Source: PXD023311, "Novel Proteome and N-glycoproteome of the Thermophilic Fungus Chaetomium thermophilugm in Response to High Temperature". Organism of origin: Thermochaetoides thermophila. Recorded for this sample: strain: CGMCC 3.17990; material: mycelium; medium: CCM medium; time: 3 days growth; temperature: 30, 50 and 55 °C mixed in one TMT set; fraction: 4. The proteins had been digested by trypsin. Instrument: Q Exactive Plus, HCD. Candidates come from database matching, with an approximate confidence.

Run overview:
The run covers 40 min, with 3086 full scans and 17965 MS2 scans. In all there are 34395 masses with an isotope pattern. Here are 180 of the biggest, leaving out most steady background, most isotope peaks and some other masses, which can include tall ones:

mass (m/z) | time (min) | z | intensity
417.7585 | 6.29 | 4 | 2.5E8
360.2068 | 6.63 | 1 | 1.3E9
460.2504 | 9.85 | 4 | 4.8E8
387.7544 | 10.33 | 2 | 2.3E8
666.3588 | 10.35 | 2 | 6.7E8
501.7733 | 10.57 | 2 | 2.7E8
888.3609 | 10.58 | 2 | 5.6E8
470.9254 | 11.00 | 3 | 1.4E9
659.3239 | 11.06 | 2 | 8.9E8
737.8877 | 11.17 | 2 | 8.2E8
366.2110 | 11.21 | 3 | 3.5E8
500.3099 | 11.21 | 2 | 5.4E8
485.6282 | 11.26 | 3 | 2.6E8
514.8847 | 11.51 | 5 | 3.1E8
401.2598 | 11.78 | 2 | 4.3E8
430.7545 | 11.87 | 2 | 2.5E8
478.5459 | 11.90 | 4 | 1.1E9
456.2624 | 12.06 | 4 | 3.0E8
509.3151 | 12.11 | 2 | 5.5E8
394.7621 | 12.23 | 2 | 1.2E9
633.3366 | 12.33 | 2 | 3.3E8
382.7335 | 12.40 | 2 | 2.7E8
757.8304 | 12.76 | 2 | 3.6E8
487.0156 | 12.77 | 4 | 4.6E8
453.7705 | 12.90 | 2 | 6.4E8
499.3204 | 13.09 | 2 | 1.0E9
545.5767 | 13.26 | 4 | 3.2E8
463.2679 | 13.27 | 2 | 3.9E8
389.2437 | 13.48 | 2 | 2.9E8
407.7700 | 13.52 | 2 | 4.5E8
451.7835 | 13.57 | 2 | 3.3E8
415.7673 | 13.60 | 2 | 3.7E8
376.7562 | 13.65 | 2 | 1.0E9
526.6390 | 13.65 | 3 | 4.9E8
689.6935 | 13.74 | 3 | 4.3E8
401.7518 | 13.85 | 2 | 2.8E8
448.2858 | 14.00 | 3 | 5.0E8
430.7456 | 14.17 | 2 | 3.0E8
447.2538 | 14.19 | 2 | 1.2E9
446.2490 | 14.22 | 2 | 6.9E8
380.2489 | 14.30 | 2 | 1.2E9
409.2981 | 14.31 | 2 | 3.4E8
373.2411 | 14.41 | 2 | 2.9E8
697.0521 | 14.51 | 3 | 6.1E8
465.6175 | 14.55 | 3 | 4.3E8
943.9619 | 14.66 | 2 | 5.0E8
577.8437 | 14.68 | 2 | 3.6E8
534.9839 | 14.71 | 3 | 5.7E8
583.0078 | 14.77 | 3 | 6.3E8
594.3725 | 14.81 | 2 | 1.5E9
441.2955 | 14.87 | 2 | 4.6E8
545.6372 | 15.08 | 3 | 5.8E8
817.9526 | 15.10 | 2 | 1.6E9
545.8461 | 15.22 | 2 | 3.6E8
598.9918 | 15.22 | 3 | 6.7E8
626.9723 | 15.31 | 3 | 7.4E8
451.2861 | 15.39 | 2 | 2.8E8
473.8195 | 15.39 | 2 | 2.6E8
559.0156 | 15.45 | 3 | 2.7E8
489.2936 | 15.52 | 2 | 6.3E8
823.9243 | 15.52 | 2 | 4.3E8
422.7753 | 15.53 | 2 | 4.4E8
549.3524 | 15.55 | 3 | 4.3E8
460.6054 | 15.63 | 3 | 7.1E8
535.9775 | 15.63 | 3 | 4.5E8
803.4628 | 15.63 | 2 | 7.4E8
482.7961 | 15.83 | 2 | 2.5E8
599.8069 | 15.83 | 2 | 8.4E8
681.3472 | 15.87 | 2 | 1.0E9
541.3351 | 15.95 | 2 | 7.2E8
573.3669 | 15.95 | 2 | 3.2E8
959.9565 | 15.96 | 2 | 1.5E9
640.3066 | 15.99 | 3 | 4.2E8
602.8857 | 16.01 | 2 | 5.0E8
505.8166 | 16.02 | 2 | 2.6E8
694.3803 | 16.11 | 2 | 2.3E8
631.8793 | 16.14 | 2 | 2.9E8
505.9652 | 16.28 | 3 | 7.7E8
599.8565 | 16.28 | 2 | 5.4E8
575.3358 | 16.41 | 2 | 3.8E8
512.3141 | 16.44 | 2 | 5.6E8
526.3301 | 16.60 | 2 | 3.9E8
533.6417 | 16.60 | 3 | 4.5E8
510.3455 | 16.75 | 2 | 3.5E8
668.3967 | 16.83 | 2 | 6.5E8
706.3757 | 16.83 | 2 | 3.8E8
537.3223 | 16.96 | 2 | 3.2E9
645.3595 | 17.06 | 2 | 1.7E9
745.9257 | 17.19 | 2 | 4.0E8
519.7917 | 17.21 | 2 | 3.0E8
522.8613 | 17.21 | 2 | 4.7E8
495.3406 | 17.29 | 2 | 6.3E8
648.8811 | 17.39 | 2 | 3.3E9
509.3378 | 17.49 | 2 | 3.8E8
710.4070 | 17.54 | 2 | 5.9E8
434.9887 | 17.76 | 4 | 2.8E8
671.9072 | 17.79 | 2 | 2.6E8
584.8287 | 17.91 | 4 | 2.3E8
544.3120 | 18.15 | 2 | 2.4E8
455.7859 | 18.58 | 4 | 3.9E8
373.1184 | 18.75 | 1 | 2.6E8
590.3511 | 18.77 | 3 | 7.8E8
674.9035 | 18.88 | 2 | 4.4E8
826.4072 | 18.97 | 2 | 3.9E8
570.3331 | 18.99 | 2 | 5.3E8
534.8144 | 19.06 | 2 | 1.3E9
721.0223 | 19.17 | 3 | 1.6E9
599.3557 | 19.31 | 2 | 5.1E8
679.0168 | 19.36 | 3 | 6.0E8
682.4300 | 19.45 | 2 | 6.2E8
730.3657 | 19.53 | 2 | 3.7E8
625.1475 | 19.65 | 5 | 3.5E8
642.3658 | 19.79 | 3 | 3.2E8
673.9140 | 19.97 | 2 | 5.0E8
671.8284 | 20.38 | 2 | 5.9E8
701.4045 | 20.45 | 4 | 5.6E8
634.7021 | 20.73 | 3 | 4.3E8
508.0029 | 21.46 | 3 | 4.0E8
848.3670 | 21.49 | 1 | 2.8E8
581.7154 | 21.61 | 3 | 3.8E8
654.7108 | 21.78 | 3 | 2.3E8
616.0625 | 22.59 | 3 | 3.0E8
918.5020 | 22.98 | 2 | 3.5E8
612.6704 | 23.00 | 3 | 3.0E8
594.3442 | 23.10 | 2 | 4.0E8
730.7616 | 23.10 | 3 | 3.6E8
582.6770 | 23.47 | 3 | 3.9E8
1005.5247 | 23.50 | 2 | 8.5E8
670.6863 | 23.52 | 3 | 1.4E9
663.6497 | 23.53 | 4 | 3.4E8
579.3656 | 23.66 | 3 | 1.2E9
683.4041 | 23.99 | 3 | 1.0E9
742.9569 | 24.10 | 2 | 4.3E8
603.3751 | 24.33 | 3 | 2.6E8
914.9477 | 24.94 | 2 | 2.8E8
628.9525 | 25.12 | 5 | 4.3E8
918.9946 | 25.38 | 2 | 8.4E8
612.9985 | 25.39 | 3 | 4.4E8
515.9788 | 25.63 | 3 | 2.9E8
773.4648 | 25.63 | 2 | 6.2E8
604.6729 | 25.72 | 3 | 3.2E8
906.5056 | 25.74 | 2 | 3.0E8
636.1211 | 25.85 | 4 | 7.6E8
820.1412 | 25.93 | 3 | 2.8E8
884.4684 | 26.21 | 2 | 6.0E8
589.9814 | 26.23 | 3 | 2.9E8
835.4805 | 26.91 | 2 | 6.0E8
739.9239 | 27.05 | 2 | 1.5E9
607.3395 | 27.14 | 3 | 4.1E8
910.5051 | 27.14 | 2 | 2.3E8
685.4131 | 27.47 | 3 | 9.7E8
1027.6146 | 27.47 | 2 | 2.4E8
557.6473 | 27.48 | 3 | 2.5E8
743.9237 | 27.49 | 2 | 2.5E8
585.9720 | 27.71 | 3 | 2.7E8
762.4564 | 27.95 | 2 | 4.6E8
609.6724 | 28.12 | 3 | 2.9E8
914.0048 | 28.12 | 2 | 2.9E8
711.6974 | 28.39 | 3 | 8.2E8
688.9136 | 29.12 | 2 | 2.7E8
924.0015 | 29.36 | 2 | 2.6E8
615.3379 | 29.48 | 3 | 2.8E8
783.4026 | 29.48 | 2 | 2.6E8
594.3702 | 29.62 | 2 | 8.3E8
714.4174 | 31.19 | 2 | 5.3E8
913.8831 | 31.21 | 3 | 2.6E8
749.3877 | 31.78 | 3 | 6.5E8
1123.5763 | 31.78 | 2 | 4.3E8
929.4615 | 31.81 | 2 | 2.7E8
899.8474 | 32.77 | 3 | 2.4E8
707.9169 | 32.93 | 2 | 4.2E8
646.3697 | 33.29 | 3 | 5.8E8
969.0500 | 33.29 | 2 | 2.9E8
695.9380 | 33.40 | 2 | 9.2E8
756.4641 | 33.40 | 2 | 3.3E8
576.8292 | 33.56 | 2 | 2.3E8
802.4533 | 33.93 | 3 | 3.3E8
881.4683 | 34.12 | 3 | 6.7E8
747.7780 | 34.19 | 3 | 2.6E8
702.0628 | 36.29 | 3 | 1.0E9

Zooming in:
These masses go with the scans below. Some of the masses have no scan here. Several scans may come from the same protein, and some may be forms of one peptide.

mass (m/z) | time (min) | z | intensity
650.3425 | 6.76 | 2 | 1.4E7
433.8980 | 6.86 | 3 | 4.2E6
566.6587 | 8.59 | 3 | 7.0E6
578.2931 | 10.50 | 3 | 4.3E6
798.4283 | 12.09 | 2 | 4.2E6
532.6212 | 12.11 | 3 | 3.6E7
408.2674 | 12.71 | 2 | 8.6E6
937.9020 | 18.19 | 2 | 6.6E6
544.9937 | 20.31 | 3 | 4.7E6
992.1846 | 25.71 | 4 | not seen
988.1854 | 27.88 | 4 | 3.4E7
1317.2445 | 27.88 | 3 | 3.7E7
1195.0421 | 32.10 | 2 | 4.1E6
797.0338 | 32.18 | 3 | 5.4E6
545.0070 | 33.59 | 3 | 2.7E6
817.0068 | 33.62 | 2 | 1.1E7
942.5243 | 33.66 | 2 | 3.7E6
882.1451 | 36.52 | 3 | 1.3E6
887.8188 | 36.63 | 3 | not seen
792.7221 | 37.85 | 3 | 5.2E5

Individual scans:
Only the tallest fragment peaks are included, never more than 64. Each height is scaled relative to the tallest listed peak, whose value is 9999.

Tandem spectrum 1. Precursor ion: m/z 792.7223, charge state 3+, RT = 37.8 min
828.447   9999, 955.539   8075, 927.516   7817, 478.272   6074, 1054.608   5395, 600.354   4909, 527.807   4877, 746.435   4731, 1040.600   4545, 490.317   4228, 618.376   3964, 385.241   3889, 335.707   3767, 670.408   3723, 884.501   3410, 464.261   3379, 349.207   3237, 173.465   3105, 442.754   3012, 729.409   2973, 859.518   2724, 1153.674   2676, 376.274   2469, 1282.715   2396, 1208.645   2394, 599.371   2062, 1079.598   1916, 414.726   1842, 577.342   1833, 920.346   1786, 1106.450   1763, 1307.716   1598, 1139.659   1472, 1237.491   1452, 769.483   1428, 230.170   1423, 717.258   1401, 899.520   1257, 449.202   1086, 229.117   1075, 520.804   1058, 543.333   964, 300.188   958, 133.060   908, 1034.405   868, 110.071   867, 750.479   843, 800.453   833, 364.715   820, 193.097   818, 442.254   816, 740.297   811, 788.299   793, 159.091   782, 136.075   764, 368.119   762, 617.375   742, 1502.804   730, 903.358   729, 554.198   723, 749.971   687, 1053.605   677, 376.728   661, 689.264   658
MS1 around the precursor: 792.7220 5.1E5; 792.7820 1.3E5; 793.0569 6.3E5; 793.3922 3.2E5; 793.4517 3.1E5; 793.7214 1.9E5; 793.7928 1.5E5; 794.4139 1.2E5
Top candidate: (tmt)-ALEGPMVLVMSVWDDHYAN
Probability: 99%
Peak identities:
133.06 → y1
920.35 → y7
1106.45 → y9
1237.49 → y10
543.33 → b3
600.35 → b4
828.45 → b6
927.52 → b7
1040.60 → b8
1139.66 → b9
800.45 → a6
899.52 → a7
368.12 → internal DDH
554.20 → internal WDDH
110.07 → imm. H
136.08 → imm. Y
159.09 → imm. W
230.17 → intact tag

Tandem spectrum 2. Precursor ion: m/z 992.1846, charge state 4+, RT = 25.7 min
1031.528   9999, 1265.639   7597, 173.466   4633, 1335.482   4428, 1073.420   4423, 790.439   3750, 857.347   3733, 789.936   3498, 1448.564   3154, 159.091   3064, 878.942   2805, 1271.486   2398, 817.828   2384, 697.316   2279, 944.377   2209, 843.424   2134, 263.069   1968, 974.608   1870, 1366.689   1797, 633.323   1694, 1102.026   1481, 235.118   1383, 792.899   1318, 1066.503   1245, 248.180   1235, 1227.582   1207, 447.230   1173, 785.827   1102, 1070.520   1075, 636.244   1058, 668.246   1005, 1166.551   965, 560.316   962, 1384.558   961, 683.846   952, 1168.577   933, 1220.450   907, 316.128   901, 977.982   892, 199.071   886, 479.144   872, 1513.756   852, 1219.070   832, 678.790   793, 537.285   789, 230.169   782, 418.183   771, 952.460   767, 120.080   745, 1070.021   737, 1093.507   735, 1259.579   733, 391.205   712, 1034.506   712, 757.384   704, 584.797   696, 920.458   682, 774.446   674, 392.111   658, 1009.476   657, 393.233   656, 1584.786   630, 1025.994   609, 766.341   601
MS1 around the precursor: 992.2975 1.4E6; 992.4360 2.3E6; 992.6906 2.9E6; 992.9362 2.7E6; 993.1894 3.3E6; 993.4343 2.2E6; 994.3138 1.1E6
Top candidate: (tmt)-YGSC(cam)C(cam)SEM(ox)DIWEANNM(ox)ATAFTPHPC(cam)TIIGQSR
Probability: 99%
Peak identities:
447.23 → y4
560.32 → y5
774.45 → y7
1031.53 → y9
1168.58 → y10
584.80 → y10 2+
1265.64 → y11
633.32 → y11 2+
1366.69 → y12
683.85 → y12 2+
1513.76 → y13
757.38 → y13 2+
1584.79 → y14
792.90 → y14 2+
843.42 → y15 2+
878.94 → y16 2+
952.46 → y17 2+
1009.48 → y18 2+
1066.50 → y19 2+
1102.03 → y20 2+
1166.55 → y21 2+
1259.58 → y22 2+
393.23 → b1
537.29 → b3
697.32 → b4
857.35 → b5
944.38 → b6
1073.42 → b7
1220.45 → b8
1335.48 → b9
1448.56 → b10
920.46 → y17-CH4SO 2+
1034.51 → y19-CH4SO 2+
1070.02 → y20-CH4SO 2+
1093.51 → y20-NH3 2+
1227.58 → y22-CH4SO 2+
1271.49 → b9-CH4SO
1384.56 → b10-CH4SO
235.12 → internal PH
263.07 → internal M(ox)D
316.13 → internal WE
392.11 → internal EM(ox)D
479.14 → internal SEM(ox)D
120.08 → imm. F
159.09 → imm. W
230.17 → intact tag
1070.52 → y20-CH4SO 2+ isotope

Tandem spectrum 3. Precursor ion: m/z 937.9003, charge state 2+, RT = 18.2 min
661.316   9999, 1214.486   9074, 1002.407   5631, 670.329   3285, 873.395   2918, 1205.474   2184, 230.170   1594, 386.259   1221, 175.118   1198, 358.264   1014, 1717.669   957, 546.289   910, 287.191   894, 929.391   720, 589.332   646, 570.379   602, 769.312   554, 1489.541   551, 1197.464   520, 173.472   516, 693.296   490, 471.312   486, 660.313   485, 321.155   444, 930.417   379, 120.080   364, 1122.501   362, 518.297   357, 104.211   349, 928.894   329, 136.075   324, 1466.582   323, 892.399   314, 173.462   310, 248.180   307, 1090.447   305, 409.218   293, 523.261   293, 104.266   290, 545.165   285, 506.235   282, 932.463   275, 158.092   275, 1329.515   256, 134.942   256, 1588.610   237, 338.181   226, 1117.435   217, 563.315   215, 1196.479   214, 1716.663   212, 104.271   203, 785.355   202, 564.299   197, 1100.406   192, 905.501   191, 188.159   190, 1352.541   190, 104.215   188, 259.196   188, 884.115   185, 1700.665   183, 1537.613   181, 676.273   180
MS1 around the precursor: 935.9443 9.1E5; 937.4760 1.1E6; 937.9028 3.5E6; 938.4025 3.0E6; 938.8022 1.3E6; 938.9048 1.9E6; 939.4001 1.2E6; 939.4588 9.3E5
Top candidate: (tmt)-GVC(cam)DPDGC(cam)DFNAYR
Probability: 99%
Peak identities:
175.12 → y1
338.18 → y2
409.22 → y3
523.26 → y4
670.33 → y5
785.36 → y6
1002.41 → y8
1117.44 → y9
1214.49 → y10
1329.52 → y11
1489.54 → y12
1588.61 → y13
287.19 → b1
386.26 → b2
546.29 → b3
661.32 → b4
873.40 → b6
930.42 → b7
1090.45 → b8
1205.47 → b9
1352.54 → b10
1466.58 → b11
1537.61 → b12
158.09 → y1-NH3
321.16 → y2-NH3
506.24 → y4-NH3
1100.41 → y9-NH3
1196.48 → y10-H2O
1197.46 → y10-NH3
259.20 → a1
358.26 → a2
518.30 → a3
928.89 → prec-H2O 2+
929.39 → prec-NH3 2+
545.17 → internal PDGC(cam)D
120.08 → imm. F
136.08 → imm. Y
230.17 → intact tag

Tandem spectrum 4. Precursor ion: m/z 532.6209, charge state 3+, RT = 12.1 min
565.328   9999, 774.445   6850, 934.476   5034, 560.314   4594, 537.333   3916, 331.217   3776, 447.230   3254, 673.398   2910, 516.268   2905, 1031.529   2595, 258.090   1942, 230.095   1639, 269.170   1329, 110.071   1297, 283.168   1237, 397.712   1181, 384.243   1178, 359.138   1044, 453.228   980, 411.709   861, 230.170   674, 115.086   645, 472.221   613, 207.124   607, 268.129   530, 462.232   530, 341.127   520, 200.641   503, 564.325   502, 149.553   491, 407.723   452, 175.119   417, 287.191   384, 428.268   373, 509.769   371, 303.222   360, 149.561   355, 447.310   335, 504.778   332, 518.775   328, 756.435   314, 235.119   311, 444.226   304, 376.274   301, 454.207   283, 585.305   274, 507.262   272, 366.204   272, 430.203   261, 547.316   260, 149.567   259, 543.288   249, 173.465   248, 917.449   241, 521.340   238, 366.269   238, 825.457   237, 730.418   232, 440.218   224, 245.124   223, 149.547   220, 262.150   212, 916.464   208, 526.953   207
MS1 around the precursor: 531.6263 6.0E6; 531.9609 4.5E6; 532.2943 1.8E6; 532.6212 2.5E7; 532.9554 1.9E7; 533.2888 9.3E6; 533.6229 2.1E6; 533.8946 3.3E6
Compared with scan 2, the neutral mass is about 2369.87 Da lighter. Shared peaks include scan 2's y4, y5, y7 and y9.
Top candidate: (tmt)-TPHPC(cam)TIIGQSR
Probability: 99%
Peak identities:
175.12 → y1
262.15 → y2
447.23 → y4
560.31 → y5
673.40 → y6
774.45 → y7
934.48 → y8
1031.53 → y9
516.27 → y9 2+
331.22 → b1
428.27 → b2
565.33 → b3
283.17 → b3 2+
411.71 → b5 2+
462.23 → b6 2+
518.78 → b7 2+
245.12 → y2-NH3
430.20 → y4-NH3
543.29 → y5-NH3
756.44 → y7-H2O
916.46 → y8-H2O
917.45 → y8-NH3
507.26 → y9-H2O 2+
547.32 → b3-H2O
453.23 → b6-H2O 2+
509.77 → b7-H2O 2+
303.22 → a1
537.33 → a3
207.12 → internal PH-CO
230.10 → internal PC(cam)-CO
235.12 → internal PH
258.09 → internal PC(cam)
341.13 → internal PC(cam)T-H2O
359.14 → internal PC(cam)T
472.22 → internal PC(cam)TI
585.31 → internal PC(cam)TII
110.07 → imm. H
230.17 → intact tag

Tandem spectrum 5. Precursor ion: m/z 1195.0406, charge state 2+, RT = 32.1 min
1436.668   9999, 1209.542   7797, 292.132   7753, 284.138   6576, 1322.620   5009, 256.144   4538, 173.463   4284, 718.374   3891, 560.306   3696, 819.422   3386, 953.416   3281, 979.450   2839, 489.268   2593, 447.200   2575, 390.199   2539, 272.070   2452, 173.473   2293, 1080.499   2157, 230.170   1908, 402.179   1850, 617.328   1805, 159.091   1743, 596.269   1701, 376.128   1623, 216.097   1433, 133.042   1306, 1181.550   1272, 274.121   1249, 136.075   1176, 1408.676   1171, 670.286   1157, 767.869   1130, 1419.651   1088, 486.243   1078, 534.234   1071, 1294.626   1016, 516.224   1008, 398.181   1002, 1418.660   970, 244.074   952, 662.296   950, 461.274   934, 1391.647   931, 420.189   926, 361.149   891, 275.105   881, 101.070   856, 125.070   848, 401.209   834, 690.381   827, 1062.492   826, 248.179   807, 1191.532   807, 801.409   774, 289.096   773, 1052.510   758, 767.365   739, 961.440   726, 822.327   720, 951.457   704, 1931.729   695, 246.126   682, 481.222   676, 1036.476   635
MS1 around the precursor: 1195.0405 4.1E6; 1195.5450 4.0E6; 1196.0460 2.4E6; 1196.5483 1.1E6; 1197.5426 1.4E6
Top candidate: (tmt)-C(cam)VAGTTC(cam)TELNPWYSQC(cam)L
Probability: 99%
Peak identities:
292.13 → y2
420.19 → y3
670.29 → y5
953.42 → y7
390.20 → b1
489.27 → b2
560.31 → b3
617.33 → b4
718.37 → b5
819.42 → b6
979.45 → b7
1080.50 → b8
1209.54 → b9
1322.62 → b10
1436.67 → b11
274.12 → y2-H2O
402.18 → y3-H2O
801.41 → b6-H2O
961.44 → b7-H2O
1062.49 → b8-H2O
1191.53 → b9-H2O
1418.66 → b11-H2O
1419.65 → b11-NH3
461.27 → a2
690.38 → a5
951.46 → a7
1052.51 → a8
1181.55 → a9
1294.63 → a10
1408.68 → a11
216.10 → internal SQ
256.14 → internal PW-CO
284.14 → internal PW
289.10 → internal QC(cam)
376.13 → internal SQC(cam)
398.18 → internal NPW
447.20 → internal PWY
534.23 → internal PWYS
662.30 → internal PWYSQ
822.33 → internal PWYSQC(cam)
101.07 → imm. Q
133.04 → imm. C(cam)
136.08 → imm. Y
159.09 → imm. W
230.17 → intact tag

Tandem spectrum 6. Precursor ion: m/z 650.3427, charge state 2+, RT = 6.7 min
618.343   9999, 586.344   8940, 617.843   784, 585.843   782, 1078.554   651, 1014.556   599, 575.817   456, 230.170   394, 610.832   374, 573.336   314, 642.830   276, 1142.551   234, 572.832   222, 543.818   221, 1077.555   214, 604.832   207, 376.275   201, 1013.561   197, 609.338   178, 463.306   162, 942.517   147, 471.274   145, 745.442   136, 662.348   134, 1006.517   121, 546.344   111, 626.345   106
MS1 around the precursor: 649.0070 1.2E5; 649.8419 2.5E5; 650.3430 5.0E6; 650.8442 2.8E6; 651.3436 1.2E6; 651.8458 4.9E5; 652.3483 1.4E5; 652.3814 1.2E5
Top candidate: (tmt)-GGM(ox)AQM(ox)SK(tmt)
Probability: 90%
Peak identities:
376.28 → y1
463.31 → y2
546.34 → y3-CH4SO
745.44 → y5-CH4SO
626.35 → b5-CH4SO
618.34 → prec-CH4SO 2+
230.17 → intact tag

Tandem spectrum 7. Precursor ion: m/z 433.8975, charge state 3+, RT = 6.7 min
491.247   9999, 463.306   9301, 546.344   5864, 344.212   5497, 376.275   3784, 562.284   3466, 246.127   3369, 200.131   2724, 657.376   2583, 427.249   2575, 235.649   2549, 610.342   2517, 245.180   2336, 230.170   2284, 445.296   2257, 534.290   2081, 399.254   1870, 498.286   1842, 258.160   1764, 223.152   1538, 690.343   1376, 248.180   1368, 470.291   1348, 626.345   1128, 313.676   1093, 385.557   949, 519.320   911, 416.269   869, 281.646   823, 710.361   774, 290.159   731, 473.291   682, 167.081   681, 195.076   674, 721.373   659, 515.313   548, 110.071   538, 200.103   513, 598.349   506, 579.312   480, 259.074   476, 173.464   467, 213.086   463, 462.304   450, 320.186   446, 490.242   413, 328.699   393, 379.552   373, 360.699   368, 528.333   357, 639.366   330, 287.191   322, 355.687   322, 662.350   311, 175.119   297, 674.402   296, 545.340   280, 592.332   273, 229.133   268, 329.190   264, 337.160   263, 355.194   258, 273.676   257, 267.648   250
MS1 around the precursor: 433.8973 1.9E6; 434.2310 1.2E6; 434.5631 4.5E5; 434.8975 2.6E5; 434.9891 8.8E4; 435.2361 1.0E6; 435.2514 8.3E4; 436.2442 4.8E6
Top candidate: (tmt)-GGM(ox)AQM(ox)SK(tmt)
Probability: 99%
Peak identities:
376.28 → y1
463.31 → y2
610.34 → y3
287.19 → b1
344.21 → b2
491.25 → b3
562.28 → b4
690.34 → b5
445.30 → y2-H2O
223.15 → y2-H2O 2+
546.34 → y3-CH4SO
592.33 → y3-H2O
674.40 → y4-CH4SO
721.37 → y4-NH3
360.70 → y4-H2O 2+
427.25 → b3-CH4SO
498.29 → b4-CH4SO
626.35 → b5-CH4SO
534.29 → a4
662.35 → a5
200.10 → internal AQ
230.17 → intact tag

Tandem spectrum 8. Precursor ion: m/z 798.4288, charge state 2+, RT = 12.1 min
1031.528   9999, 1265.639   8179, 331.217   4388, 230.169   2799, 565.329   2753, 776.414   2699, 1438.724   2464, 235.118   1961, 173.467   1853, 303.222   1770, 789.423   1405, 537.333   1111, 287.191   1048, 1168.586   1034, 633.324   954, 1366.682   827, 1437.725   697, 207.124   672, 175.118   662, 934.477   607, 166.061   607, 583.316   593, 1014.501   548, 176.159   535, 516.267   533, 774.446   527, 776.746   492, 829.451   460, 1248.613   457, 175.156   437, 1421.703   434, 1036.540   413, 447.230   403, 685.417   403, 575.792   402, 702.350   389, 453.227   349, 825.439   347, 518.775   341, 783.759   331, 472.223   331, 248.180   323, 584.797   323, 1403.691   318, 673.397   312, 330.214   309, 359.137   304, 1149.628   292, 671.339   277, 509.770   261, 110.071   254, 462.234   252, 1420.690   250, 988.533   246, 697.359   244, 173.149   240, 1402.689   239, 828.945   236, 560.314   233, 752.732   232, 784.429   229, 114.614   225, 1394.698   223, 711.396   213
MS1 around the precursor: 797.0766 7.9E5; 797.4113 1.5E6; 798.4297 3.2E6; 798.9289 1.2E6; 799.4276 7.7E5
The same neutral mass as scan 4, in a different charge state and at about the same time. The peaks in common include scan 4's y1, y4, y5, y6, y7, y8, y9 and y9 2+.
Top candidate: (tmt)-TPHPC(cam)TIIGQSR
Probability: 99%
Peak identities:
175.12 → y1
447.23 → y4
560.31 → y5
673.40 → y6
774.45 → y7
934.48 → y8
1031.53 → y9
516.27 → y9 2+
1168.59 → y10
584.80 → y10 2+
1265.64 → y11
633.32 → y11 2+
331.22 → b1
565.33 → b3
462.23 → b6 2+
1036.54 → b7
518.78 → b7 2+
1149.63 → b8
1014.50 → y9-NH3
575.79 → y10-H2O 2+
1248.61 → y11-NH3
453.23 → b6-H2O 2+
509.77 → b7-H2O 2+
303.22 → a1
537.33 → a3
789.42 → prec-H2O 2+
207.12 → internal PH-CO
235.12 → internal PH
359.14 → internal PC(cam)T
472.22 → internal PC(cam)TI
110.07 → imm. H
230.17 → intact tag

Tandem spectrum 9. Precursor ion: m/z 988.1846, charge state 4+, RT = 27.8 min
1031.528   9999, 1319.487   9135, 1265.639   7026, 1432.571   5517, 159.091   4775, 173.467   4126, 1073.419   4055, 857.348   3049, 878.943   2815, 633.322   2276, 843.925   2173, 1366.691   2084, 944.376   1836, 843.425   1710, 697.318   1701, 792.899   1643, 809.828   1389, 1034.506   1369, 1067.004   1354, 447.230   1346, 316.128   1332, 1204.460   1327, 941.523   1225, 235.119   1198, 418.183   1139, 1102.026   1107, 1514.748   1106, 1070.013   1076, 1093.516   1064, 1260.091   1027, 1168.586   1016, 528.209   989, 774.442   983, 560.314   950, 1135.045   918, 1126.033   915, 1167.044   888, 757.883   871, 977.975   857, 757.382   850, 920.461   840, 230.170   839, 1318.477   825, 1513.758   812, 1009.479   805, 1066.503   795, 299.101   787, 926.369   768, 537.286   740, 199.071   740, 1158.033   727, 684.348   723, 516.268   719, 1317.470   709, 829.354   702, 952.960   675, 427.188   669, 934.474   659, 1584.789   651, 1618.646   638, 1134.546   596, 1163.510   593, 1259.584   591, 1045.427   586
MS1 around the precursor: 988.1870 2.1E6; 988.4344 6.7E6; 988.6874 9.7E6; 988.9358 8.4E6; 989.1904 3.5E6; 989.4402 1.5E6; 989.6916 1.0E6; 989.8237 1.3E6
Compared with scan 2, this peptide measures about 16.00 Da lighter. Shared peaks include that scan's y14, y14 2+, y15 2+, y16 2+, y18 2+, y19 2+, y20 2+ and y22 2+. Moved by the same mass: scan 2's b8 to 1204.46, b9 to 1319.49, b10 to 1432.57.
Top candidate: (tmt)-YGSC(cam)C(cam)SEMDIWEANNM(ox)ATAFTPHPC(cam)TIIGQSR
Probability: 99%
Peak identities:
447.23 → y4
560.31 → y5
774.44 → y7
934.47 → y8
1031.53 → y9
516.27 → y9 2+
1168.59 → y10
1265.64 → y11
633.32 → y11 2+
1366.69 → y12
1513.76 → y13
757.38 → y13 2+
1584.79 → y14
792.90 → y14 2+
843.43 → y15 2+
878.94 → y16 2+
1009.48 → y18 2+
1066.50 → y19 2+
1102.03 → y20 2+
1259.58 → y22 2+
537.29 → b3
697.32 → b4
857.35 → b5
944.38 → b6
1073.42 → b7
1204.46 → b8
1319.49 → b9
1432.57 → b10
1618.65 → b11
1034.51 → y19-CH4SO 2+
1093.52 → y20-NH3 2+
1158.03 → y21-NH3 2+
926.37 → b6-H2O
829.35 → a5
1045.43 → a7
235.12 → internal PH
316.13 → internal WE
159.09 → imm. W
230.17 → intact tag
757.88 → y13 2+ isotope
843.93 → y15 2+ isotope
1067.00 → y19 2+ isotope
1260.09 → y22 2+ isotope

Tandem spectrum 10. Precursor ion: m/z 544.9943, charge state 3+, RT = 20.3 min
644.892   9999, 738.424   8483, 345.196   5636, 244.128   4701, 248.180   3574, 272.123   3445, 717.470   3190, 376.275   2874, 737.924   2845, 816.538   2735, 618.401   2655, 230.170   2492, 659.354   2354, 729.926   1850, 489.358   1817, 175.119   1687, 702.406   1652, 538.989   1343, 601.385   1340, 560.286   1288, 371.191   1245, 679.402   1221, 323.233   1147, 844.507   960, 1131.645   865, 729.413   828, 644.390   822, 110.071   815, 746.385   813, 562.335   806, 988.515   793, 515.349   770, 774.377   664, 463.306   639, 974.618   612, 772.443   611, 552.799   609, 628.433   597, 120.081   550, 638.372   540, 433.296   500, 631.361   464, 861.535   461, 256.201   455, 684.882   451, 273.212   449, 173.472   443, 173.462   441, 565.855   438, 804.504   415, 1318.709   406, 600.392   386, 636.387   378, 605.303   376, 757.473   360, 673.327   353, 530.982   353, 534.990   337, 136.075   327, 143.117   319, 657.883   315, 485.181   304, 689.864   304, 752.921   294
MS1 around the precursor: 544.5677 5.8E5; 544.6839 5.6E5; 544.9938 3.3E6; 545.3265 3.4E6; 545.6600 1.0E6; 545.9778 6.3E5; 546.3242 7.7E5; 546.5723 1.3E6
Top candidate: (tmt)-N(deam)SAGVLSEIK(tmt)R
Probability: 99%
Peak identities:
175.12 → y1
323.23 → y3 2+
861.54 → y5
974.62 → y6
565.86 → y8 2+
644.89 → y10 2+
345.20 → b1
560.29 → b4
659.35 → b5
772.44 → b6
988.52 → b8
729.93 → b10 2+
515.35 → y2-NH3
628.43 → y3-NH3
757.47 → y4-NH3
844.51 → y5-NH3
631.36 → a5
538.99 → prec-H2O 3+
600.39 → internal EIK(tmt)
230.17 → intact tag

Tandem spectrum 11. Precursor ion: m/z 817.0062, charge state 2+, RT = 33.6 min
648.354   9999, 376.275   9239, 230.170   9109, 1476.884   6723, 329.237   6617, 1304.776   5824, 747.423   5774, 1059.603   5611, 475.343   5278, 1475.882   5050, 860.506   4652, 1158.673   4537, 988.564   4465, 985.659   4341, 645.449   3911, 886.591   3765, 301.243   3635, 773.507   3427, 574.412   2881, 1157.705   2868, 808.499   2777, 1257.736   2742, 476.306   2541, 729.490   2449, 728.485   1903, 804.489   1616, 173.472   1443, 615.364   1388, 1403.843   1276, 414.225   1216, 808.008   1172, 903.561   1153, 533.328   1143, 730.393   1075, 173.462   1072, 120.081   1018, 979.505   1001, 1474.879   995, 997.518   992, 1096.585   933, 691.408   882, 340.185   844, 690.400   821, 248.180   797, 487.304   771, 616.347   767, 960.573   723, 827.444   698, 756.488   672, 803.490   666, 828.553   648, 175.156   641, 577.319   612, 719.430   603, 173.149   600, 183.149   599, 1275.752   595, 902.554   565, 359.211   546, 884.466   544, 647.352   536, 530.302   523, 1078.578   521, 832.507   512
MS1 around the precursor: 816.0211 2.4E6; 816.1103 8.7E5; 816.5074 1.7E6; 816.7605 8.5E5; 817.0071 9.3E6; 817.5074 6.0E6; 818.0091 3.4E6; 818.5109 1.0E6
Top candidate: (tmt)-VFGDVLQAVVK(tmt)
Probability: 99%
Peak identities:
376.28 → y1
475.34 → y2
574.41 → y3
645.45 → y4
773.51 → y5
886.59 → y6
985.66 → y7
1157.71 → y9
1304.78 → y10
329.24 → b1
476.31 → b2
533.33 → b3
648.35 → b4
747.42 → b5
860.51 → b6
988.56 → b7
1059.60 → b8
1158.67 → b9
1257.74 → b10
756.49 → y5-NH3
301.24 → a1
719.43 → a5
832.51 → a6
960.57 → a7
808.01 → prec-H2O 2+
808.50 → prec-NH3 2+
120.08 → imm. F
230.17 → intact tag

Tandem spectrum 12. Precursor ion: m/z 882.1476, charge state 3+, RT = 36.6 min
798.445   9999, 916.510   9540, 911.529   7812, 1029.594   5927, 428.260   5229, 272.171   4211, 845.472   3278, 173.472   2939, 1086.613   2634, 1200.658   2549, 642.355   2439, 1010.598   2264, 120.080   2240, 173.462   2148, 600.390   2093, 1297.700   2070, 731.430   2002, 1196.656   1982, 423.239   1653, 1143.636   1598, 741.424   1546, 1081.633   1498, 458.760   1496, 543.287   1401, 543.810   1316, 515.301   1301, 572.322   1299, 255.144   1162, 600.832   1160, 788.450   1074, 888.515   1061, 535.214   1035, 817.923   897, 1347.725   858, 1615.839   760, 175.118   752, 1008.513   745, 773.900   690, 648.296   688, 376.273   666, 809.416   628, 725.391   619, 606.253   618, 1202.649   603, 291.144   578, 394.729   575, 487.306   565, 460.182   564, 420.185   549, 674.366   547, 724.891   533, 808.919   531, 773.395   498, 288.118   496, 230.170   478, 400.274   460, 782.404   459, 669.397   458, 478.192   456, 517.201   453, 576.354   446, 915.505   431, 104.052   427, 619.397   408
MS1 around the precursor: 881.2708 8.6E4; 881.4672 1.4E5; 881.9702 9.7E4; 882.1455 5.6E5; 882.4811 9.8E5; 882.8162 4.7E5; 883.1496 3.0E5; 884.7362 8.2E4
Top candidate: (tmt)-GLSLMGGALGGGFTDAVLGVVDGVPR
Probability: 99%
Peak identities:
175.12 → y1
272.17 → y2
428.26 → y4
543.29 → y5
642.36 → y6
741.42 → y7
798.45 → y8
911.53 → y9
1010.60 → y10
1081.63 → y11
1196.66 → y12
1297.70 → y13
1615.84 → y17
400.27 → b2
487.31 → b3
600.39 → b4
731.43 → b5
788.45 → b6
845.47 → b7
916.51 → b8
1029.59 → b9
1086.61 → b10
1143.64 → b11
1200.66 → b12
1347.73 → b13
255.14 → y2-NH3
888.52 → a8
288.12 → internal TDA
104.05 → imm. M
120.08 → imm. F
230.17 → intact tag

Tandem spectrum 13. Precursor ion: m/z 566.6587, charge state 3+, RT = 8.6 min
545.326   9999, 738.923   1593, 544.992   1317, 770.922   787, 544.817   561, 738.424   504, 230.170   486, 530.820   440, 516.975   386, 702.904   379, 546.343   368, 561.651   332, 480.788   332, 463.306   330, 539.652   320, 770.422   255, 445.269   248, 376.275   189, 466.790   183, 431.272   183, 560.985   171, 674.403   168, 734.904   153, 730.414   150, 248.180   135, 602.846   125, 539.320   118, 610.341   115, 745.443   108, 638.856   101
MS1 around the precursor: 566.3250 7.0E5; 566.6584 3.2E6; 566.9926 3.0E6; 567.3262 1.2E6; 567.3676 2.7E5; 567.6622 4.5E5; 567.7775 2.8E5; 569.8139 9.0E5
Top candidate: (tmt)-K(tmt)GGM(cam)AQM(ox)SK(tmt)
Probability: 40%
Peak identities:
376.28 → y1
463.31 → y2
610.34 → y3
445.27 → b4 2+
480.79 → b5 2+
544.82 → b6 2+
546.34 → y3-CH4SO
674.40 → y4-CH4SO
745.44 → y5-CH4SO
545.33 → prec-CH4SO 3+
560.99 → prec-NH3 3+
230.17 → intact tag

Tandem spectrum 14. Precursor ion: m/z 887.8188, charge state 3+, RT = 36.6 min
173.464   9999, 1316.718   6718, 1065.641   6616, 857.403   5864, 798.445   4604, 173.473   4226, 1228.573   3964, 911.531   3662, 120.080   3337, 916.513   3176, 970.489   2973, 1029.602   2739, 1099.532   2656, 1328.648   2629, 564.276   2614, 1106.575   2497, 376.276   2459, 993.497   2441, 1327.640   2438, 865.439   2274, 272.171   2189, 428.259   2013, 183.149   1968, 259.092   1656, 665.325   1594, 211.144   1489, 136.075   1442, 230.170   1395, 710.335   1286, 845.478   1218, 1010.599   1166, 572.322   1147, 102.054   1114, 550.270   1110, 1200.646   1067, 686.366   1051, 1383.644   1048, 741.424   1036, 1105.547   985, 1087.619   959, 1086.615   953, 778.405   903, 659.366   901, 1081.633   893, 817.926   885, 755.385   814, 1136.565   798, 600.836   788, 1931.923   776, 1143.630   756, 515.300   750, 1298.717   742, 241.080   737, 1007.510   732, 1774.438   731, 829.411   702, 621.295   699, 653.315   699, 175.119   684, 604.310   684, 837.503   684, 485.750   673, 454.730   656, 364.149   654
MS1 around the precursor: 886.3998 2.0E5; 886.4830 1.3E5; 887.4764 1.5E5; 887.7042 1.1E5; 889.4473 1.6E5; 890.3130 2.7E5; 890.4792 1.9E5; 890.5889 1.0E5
Top candidate: (tmt)-GLSLM(ox)GGALGGGFTDAVLGVVDGVPR with an M+1 precursor
Probability: 90%
Peak identities:
175.12 → y1
272.17 → y2
428.26 → y4
741.42 → y7
798.45 → y8
911.53 → y9
1010.60 → y10
1081.63 → y11
120.08 → imm. F
230.17 → intact tag

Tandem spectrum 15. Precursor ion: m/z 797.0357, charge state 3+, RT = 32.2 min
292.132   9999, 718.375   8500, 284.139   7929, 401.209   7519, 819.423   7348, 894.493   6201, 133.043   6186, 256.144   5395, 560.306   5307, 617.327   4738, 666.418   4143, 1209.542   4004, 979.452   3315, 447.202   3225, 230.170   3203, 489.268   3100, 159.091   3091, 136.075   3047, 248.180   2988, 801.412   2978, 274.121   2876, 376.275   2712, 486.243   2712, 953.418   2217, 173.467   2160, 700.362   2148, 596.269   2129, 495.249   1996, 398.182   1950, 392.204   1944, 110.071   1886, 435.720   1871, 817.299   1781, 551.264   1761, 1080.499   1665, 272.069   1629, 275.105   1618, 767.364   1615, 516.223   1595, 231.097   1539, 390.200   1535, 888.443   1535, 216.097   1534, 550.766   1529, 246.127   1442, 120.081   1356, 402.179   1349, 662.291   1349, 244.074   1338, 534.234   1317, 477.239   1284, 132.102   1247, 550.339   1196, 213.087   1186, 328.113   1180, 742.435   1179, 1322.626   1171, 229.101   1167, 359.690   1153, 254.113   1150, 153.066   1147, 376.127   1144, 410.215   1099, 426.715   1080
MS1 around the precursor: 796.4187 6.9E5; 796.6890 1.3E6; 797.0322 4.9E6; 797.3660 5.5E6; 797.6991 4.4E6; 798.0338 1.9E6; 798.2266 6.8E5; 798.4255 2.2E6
The same neutral mass as scan 5, in a different charge state and at about the same time. Shared peaks include scan 5's b5, b6, b7, b8, b9, b10, y2 and y7.
Top candidate: (tmt)-C(cam)VAGTTC(cam)TELNPWYSQC(cam)L
Probability: 90%
Peak identities:
132.10 → y1
292.13 → y2
953.42 → y7
390.20 → b1
489.27 → b2
560.31 → b3
617.33 → b4
718.38 → b5
819.42 → b6
979.45 → b7
1080.50 → b8
1209.54 → b9
1322.63 → b10
274.12 → y2-H2O
402.18 → y3-H2O
700.36 → b5-H2O
801.41 → b6-H2O
376.13 → internal SQC(cam)
398.18 → internal NPW
447.20 → internal PWY
534.23 → internal PWYS
662.29 → internal PWYSQ
133.04 → imm. C(cam)
136.08 → imm. Y
159.09 → imm. W
230.17 → intact tag

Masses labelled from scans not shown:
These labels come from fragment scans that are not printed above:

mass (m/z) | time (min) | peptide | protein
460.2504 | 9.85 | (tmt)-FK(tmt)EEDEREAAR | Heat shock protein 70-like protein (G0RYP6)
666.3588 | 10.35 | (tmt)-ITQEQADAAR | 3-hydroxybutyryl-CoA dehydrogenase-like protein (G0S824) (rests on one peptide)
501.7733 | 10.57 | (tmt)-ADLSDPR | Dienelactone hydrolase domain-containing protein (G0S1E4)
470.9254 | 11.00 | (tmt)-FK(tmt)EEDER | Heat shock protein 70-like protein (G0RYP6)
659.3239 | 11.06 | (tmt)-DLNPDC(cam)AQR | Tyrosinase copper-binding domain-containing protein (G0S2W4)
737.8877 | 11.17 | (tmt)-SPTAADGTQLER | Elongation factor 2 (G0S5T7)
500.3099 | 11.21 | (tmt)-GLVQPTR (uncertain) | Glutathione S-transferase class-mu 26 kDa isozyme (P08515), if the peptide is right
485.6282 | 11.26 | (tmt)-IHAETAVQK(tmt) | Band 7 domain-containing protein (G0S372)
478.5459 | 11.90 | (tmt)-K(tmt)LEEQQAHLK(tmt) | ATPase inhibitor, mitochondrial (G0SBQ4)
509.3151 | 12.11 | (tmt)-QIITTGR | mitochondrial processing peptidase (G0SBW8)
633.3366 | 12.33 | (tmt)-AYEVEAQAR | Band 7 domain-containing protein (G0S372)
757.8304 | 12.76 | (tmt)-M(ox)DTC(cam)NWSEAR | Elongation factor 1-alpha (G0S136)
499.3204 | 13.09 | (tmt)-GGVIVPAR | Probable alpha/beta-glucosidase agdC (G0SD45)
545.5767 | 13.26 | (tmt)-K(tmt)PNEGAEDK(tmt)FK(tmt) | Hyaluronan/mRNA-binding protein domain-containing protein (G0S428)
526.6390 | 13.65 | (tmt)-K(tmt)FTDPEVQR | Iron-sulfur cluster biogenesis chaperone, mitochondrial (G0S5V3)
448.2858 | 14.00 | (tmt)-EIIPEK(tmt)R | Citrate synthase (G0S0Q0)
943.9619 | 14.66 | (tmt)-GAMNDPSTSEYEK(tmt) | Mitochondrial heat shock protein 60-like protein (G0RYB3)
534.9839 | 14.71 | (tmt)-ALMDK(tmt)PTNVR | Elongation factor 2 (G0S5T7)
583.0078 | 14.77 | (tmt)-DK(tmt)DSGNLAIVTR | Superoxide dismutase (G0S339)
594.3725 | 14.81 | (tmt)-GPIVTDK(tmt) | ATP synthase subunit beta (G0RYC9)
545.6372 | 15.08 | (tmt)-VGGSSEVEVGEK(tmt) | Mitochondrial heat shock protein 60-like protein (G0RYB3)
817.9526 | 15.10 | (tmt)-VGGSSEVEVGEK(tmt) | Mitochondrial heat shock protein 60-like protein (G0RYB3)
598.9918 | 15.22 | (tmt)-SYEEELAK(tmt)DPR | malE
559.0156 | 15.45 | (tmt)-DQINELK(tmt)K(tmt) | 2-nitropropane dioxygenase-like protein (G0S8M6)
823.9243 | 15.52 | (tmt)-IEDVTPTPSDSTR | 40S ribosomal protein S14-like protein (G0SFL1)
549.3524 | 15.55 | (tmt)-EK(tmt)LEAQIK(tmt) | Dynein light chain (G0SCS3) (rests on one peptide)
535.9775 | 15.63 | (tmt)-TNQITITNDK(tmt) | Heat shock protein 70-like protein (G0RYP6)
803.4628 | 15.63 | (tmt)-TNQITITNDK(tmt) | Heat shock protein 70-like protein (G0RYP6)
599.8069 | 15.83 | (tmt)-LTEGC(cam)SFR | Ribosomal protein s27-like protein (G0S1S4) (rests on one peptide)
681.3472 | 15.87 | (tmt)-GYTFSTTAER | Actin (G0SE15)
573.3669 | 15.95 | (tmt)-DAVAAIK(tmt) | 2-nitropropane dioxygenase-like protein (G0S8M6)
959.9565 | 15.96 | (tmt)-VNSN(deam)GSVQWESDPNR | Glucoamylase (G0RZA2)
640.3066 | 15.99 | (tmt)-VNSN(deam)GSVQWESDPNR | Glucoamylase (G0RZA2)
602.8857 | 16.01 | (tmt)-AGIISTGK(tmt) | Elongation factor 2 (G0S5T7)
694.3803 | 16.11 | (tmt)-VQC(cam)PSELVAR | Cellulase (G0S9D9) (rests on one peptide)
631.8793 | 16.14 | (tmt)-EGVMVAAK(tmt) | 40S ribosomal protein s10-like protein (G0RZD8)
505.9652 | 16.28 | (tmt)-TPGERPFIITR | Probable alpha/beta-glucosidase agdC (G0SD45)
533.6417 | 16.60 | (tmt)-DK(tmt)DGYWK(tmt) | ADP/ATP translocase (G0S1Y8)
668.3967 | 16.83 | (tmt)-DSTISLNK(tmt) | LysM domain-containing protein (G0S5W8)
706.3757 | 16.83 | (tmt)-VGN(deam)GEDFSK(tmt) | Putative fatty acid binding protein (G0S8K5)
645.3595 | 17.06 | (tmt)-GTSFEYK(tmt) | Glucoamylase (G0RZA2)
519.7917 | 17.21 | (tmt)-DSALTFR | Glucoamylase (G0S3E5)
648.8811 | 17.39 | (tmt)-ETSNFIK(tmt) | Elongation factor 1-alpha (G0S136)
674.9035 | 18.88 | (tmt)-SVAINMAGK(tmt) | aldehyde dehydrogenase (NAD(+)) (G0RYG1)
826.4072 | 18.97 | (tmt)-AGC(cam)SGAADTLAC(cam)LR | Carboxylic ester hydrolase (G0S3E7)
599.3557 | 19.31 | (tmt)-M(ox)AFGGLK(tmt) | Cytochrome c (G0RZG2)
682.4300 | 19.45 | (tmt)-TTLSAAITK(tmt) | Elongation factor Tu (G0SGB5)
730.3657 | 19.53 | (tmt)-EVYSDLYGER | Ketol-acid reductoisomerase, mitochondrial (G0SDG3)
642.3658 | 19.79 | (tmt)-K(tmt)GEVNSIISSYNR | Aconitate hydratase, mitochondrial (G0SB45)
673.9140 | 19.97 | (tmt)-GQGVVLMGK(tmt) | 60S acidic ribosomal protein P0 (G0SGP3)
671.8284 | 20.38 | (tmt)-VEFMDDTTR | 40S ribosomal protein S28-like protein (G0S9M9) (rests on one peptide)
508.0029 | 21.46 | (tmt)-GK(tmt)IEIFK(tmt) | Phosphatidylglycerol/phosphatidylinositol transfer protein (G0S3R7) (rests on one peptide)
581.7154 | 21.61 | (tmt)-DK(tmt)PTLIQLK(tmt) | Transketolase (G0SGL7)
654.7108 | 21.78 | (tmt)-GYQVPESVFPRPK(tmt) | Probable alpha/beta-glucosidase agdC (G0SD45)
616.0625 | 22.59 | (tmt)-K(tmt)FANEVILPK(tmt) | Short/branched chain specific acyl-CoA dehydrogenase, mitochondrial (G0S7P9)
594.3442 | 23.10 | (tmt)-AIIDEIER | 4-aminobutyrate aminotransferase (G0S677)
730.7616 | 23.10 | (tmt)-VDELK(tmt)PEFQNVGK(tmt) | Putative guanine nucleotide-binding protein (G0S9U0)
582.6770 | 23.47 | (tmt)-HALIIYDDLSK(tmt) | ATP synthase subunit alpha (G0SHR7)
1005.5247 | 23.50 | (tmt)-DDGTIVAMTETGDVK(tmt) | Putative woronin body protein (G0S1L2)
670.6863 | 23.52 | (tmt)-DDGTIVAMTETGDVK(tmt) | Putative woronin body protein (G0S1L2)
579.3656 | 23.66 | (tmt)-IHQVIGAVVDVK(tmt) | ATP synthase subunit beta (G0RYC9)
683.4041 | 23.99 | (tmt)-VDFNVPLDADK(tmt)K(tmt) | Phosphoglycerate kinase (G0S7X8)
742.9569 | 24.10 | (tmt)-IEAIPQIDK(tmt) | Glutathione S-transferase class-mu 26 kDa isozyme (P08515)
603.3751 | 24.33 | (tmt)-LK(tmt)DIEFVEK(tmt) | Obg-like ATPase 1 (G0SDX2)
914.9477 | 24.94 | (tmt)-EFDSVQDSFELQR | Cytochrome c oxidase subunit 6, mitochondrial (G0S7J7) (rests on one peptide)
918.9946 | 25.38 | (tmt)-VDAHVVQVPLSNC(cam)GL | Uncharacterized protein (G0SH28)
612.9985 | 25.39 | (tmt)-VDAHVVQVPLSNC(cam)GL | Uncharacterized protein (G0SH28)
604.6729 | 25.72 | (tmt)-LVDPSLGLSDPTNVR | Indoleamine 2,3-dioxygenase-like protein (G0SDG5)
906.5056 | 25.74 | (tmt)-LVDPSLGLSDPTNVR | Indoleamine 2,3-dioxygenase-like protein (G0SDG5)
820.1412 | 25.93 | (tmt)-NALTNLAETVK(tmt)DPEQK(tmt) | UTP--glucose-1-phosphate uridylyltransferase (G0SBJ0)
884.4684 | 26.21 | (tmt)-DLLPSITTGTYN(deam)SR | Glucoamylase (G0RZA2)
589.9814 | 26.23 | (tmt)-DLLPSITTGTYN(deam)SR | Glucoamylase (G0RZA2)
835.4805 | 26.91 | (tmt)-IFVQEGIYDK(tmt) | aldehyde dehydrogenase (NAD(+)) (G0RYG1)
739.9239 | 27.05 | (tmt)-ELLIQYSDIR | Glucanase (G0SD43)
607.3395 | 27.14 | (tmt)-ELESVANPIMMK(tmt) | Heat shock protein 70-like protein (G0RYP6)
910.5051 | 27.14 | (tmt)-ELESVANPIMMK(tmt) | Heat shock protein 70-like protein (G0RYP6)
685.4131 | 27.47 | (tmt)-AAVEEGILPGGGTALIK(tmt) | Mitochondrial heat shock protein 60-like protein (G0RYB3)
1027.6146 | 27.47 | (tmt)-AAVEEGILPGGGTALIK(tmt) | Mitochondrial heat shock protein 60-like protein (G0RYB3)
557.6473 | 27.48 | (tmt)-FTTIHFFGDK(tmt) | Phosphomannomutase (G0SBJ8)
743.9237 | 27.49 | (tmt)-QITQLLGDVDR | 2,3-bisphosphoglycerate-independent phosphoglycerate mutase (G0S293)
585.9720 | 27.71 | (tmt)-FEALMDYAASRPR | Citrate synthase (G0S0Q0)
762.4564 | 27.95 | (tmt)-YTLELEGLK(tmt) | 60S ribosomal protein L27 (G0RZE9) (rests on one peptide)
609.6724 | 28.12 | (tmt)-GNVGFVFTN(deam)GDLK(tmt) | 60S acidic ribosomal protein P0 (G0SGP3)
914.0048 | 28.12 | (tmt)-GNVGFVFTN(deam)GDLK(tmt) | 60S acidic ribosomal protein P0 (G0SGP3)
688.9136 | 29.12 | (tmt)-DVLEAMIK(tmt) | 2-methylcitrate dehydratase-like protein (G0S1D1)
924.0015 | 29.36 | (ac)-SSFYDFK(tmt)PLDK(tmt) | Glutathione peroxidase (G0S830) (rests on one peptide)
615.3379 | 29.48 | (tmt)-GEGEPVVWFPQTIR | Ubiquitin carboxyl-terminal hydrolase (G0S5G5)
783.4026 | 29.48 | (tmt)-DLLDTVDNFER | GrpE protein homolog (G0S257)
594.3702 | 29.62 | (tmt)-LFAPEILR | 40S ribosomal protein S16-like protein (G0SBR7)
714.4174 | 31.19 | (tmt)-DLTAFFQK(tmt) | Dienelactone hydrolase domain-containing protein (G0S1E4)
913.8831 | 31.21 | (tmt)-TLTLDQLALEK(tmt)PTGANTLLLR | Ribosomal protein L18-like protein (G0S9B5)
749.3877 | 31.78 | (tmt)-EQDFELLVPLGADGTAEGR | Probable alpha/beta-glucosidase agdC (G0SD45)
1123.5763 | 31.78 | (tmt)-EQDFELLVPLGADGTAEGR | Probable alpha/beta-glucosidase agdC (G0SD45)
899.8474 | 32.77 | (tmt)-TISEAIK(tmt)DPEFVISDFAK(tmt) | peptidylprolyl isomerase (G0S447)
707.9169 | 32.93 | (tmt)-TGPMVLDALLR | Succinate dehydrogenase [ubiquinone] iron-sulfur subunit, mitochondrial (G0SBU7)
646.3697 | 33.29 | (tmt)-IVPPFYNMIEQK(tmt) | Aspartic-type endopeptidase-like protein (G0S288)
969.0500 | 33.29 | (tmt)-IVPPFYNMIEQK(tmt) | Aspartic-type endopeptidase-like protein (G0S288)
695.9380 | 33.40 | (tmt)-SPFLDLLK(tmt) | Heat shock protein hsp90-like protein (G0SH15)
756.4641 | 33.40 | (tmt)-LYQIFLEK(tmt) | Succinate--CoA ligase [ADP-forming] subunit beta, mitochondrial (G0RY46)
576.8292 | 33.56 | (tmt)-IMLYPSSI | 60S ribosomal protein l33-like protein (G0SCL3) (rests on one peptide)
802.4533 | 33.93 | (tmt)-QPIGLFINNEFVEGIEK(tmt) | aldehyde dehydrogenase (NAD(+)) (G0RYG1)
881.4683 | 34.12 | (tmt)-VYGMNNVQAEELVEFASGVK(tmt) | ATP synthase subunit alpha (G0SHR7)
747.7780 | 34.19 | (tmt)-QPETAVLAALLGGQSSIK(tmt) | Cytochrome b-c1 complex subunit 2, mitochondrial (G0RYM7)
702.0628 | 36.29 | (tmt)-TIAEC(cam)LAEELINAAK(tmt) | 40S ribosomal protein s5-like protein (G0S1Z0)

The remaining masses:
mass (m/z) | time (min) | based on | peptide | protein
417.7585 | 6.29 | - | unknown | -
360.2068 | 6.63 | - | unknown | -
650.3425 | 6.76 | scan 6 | (tmt)-GGM(ox)AQM(ox)SK(tmt) | Glucanase (G0S477)
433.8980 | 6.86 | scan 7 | (tmt)-GGM(ox)AQM(ox)SK(tmt) | Glucanase (G0S477)
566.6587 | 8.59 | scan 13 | (tmt)-K(tmt)GGM(cam)AQM(ox)SK(tmt) (only a guess) | Glucanase (G0S477), if the peptide is right
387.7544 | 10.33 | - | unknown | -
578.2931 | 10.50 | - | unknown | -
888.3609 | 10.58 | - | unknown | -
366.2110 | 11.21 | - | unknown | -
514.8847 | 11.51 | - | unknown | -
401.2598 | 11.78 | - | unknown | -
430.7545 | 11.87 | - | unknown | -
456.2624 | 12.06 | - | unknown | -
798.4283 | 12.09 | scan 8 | (tmt)-TPHPC(cam)TIIGQSR | Glucanase (G0S477)
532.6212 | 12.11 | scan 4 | (tmt)-TPHPC(cam)TIIGQSR | Glucanase (G0S477)
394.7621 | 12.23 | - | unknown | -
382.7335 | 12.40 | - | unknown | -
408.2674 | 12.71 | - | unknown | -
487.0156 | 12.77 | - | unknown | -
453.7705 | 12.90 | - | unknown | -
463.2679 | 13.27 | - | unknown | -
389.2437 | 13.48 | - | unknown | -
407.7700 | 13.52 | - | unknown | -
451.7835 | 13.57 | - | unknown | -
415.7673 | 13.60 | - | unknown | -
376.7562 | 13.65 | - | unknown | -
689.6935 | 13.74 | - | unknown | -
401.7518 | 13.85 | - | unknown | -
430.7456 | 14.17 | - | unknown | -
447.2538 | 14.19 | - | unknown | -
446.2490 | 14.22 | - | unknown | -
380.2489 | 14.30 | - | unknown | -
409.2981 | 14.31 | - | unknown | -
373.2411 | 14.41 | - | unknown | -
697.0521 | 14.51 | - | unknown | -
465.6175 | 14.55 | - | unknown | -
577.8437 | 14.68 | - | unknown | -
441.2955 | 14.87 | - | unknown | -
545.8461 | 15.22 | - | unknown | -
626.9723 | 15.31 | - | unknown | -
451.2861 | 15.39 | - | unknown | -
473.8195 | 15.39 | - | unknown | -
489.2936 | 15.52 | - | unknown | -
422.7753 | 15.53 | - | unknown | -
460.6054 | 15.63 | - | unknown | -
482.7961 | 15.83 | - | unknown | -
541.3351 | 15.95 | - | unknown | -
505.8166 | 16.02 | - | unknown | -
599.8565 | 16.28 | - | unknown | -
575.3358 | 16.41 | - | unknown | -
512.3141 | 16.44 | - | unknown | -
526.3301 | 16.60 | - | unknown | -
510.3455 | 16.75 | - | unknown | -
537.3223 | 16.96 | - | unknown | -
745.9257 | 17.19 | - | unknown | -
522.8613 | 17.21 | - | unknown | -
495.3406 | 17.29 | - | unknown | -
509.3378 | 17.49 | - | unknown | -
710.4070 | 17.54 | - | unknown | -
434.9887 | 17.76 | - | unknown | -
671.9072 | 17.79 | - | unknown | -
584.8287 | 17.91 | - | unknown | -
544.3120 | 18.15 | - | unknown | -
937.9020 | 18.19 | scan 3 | (tmt)-GVC(cam)DPDGC(cam)DFNAYR | Glucanase (G0S477)
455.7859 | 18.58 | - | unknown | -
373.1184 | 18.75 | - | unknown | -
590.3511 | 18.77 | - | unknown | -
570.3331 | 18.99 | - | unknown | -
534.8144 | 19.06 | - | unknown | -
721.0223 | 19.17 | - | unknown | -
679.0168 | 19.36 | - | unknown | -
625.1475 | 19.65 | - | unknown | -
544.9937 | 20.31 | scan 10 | (tmt)-N(deam)SAGVLSEIK(tmt)R | Glucanase (G0S477)
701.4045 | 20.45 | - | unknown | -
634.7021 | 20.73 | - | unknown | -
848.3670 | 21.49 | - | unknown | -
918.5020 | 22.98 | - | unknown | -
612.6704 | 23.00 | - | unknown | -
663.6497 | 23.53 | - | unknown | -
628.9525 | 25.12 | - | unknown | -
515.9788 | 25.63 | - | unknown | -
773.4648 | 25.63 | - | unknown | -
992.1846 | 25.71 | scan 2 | (tmt)-YGSC(cam)C(cam)SEM(ox)DIWEANNM(ox)ATAFTPHPC(cam)TIIGQSR | Glucanase (G0S477)
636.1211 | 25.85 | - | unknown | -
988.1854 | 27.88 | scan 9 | (tmt)-YGSC(cam)C(cam)SEMDIWEANNM(ox)ATAFTPHPC(cam)TIIGQSR | Glucanase (G0S477)
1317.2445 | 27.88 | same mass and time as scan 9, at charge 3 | (tmt)-YGSC(cam)C(cam)SEMDIWEANNM(ox)ATAFTPHPC(cam)TIIGQSR | Glucanase (G0S477)
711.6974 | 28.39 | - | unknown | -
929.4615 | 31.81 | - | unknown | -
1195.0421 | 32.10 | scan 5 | (tmt)-C(cam)VAGTTC(cam)TELNPWYSQC(cam)L | Glucanase (G0S477)
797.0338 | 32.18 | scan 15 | (tmt)-C(cam)VAGTTC(cam)TELNPWYSQC(cam)L | Glucanase (G0S477)
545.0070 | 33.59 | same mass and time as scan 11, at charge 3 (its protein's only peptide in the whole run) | (tmt)-VFGDVLQAVVK(tmt) | Uncharacterized protein (G0SBP0) (rests on one peptide)
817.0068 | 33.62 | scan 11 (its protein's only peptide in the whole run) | (tmt)-VFGDVLQAVVK(tmt) | Uncharacterized protein (G0SBP0) (rests on one peptide)
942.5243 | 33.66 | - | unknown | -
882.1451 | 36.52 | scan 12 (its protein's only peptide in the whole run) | (tmt)-GLSLMGGALGGGFTDAVLGVVDGVPR | Uridine nucleosidase-like protein (G0SDV6) (rests on one peptide)
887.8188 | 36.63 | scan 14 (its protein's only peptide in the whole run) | (tmt)-GLSLM(ox)GGALGGGFTDAVLGVVDGVPR with an M+1 precursor | Uridine nucleosidase-like protein (G0SDV6) (rests on one peptide)
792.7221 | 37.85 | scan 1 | (tmt)-ALEGPMVLVMSVWDDHYAN | Glucanase (G0S477)

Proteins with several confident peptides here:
- Scans 1, 2, 3, 4, 5, 6, 7, 8, 9, 10 and 15: 7 peptides of Glucanase (CTHT_0031000, G0S477, Chaetomium thermophilum). These scans cover residues 225-256, 273-286, 314-324, 370-396 and 513-530 of its 530 residues. Scan 13 may belong here too.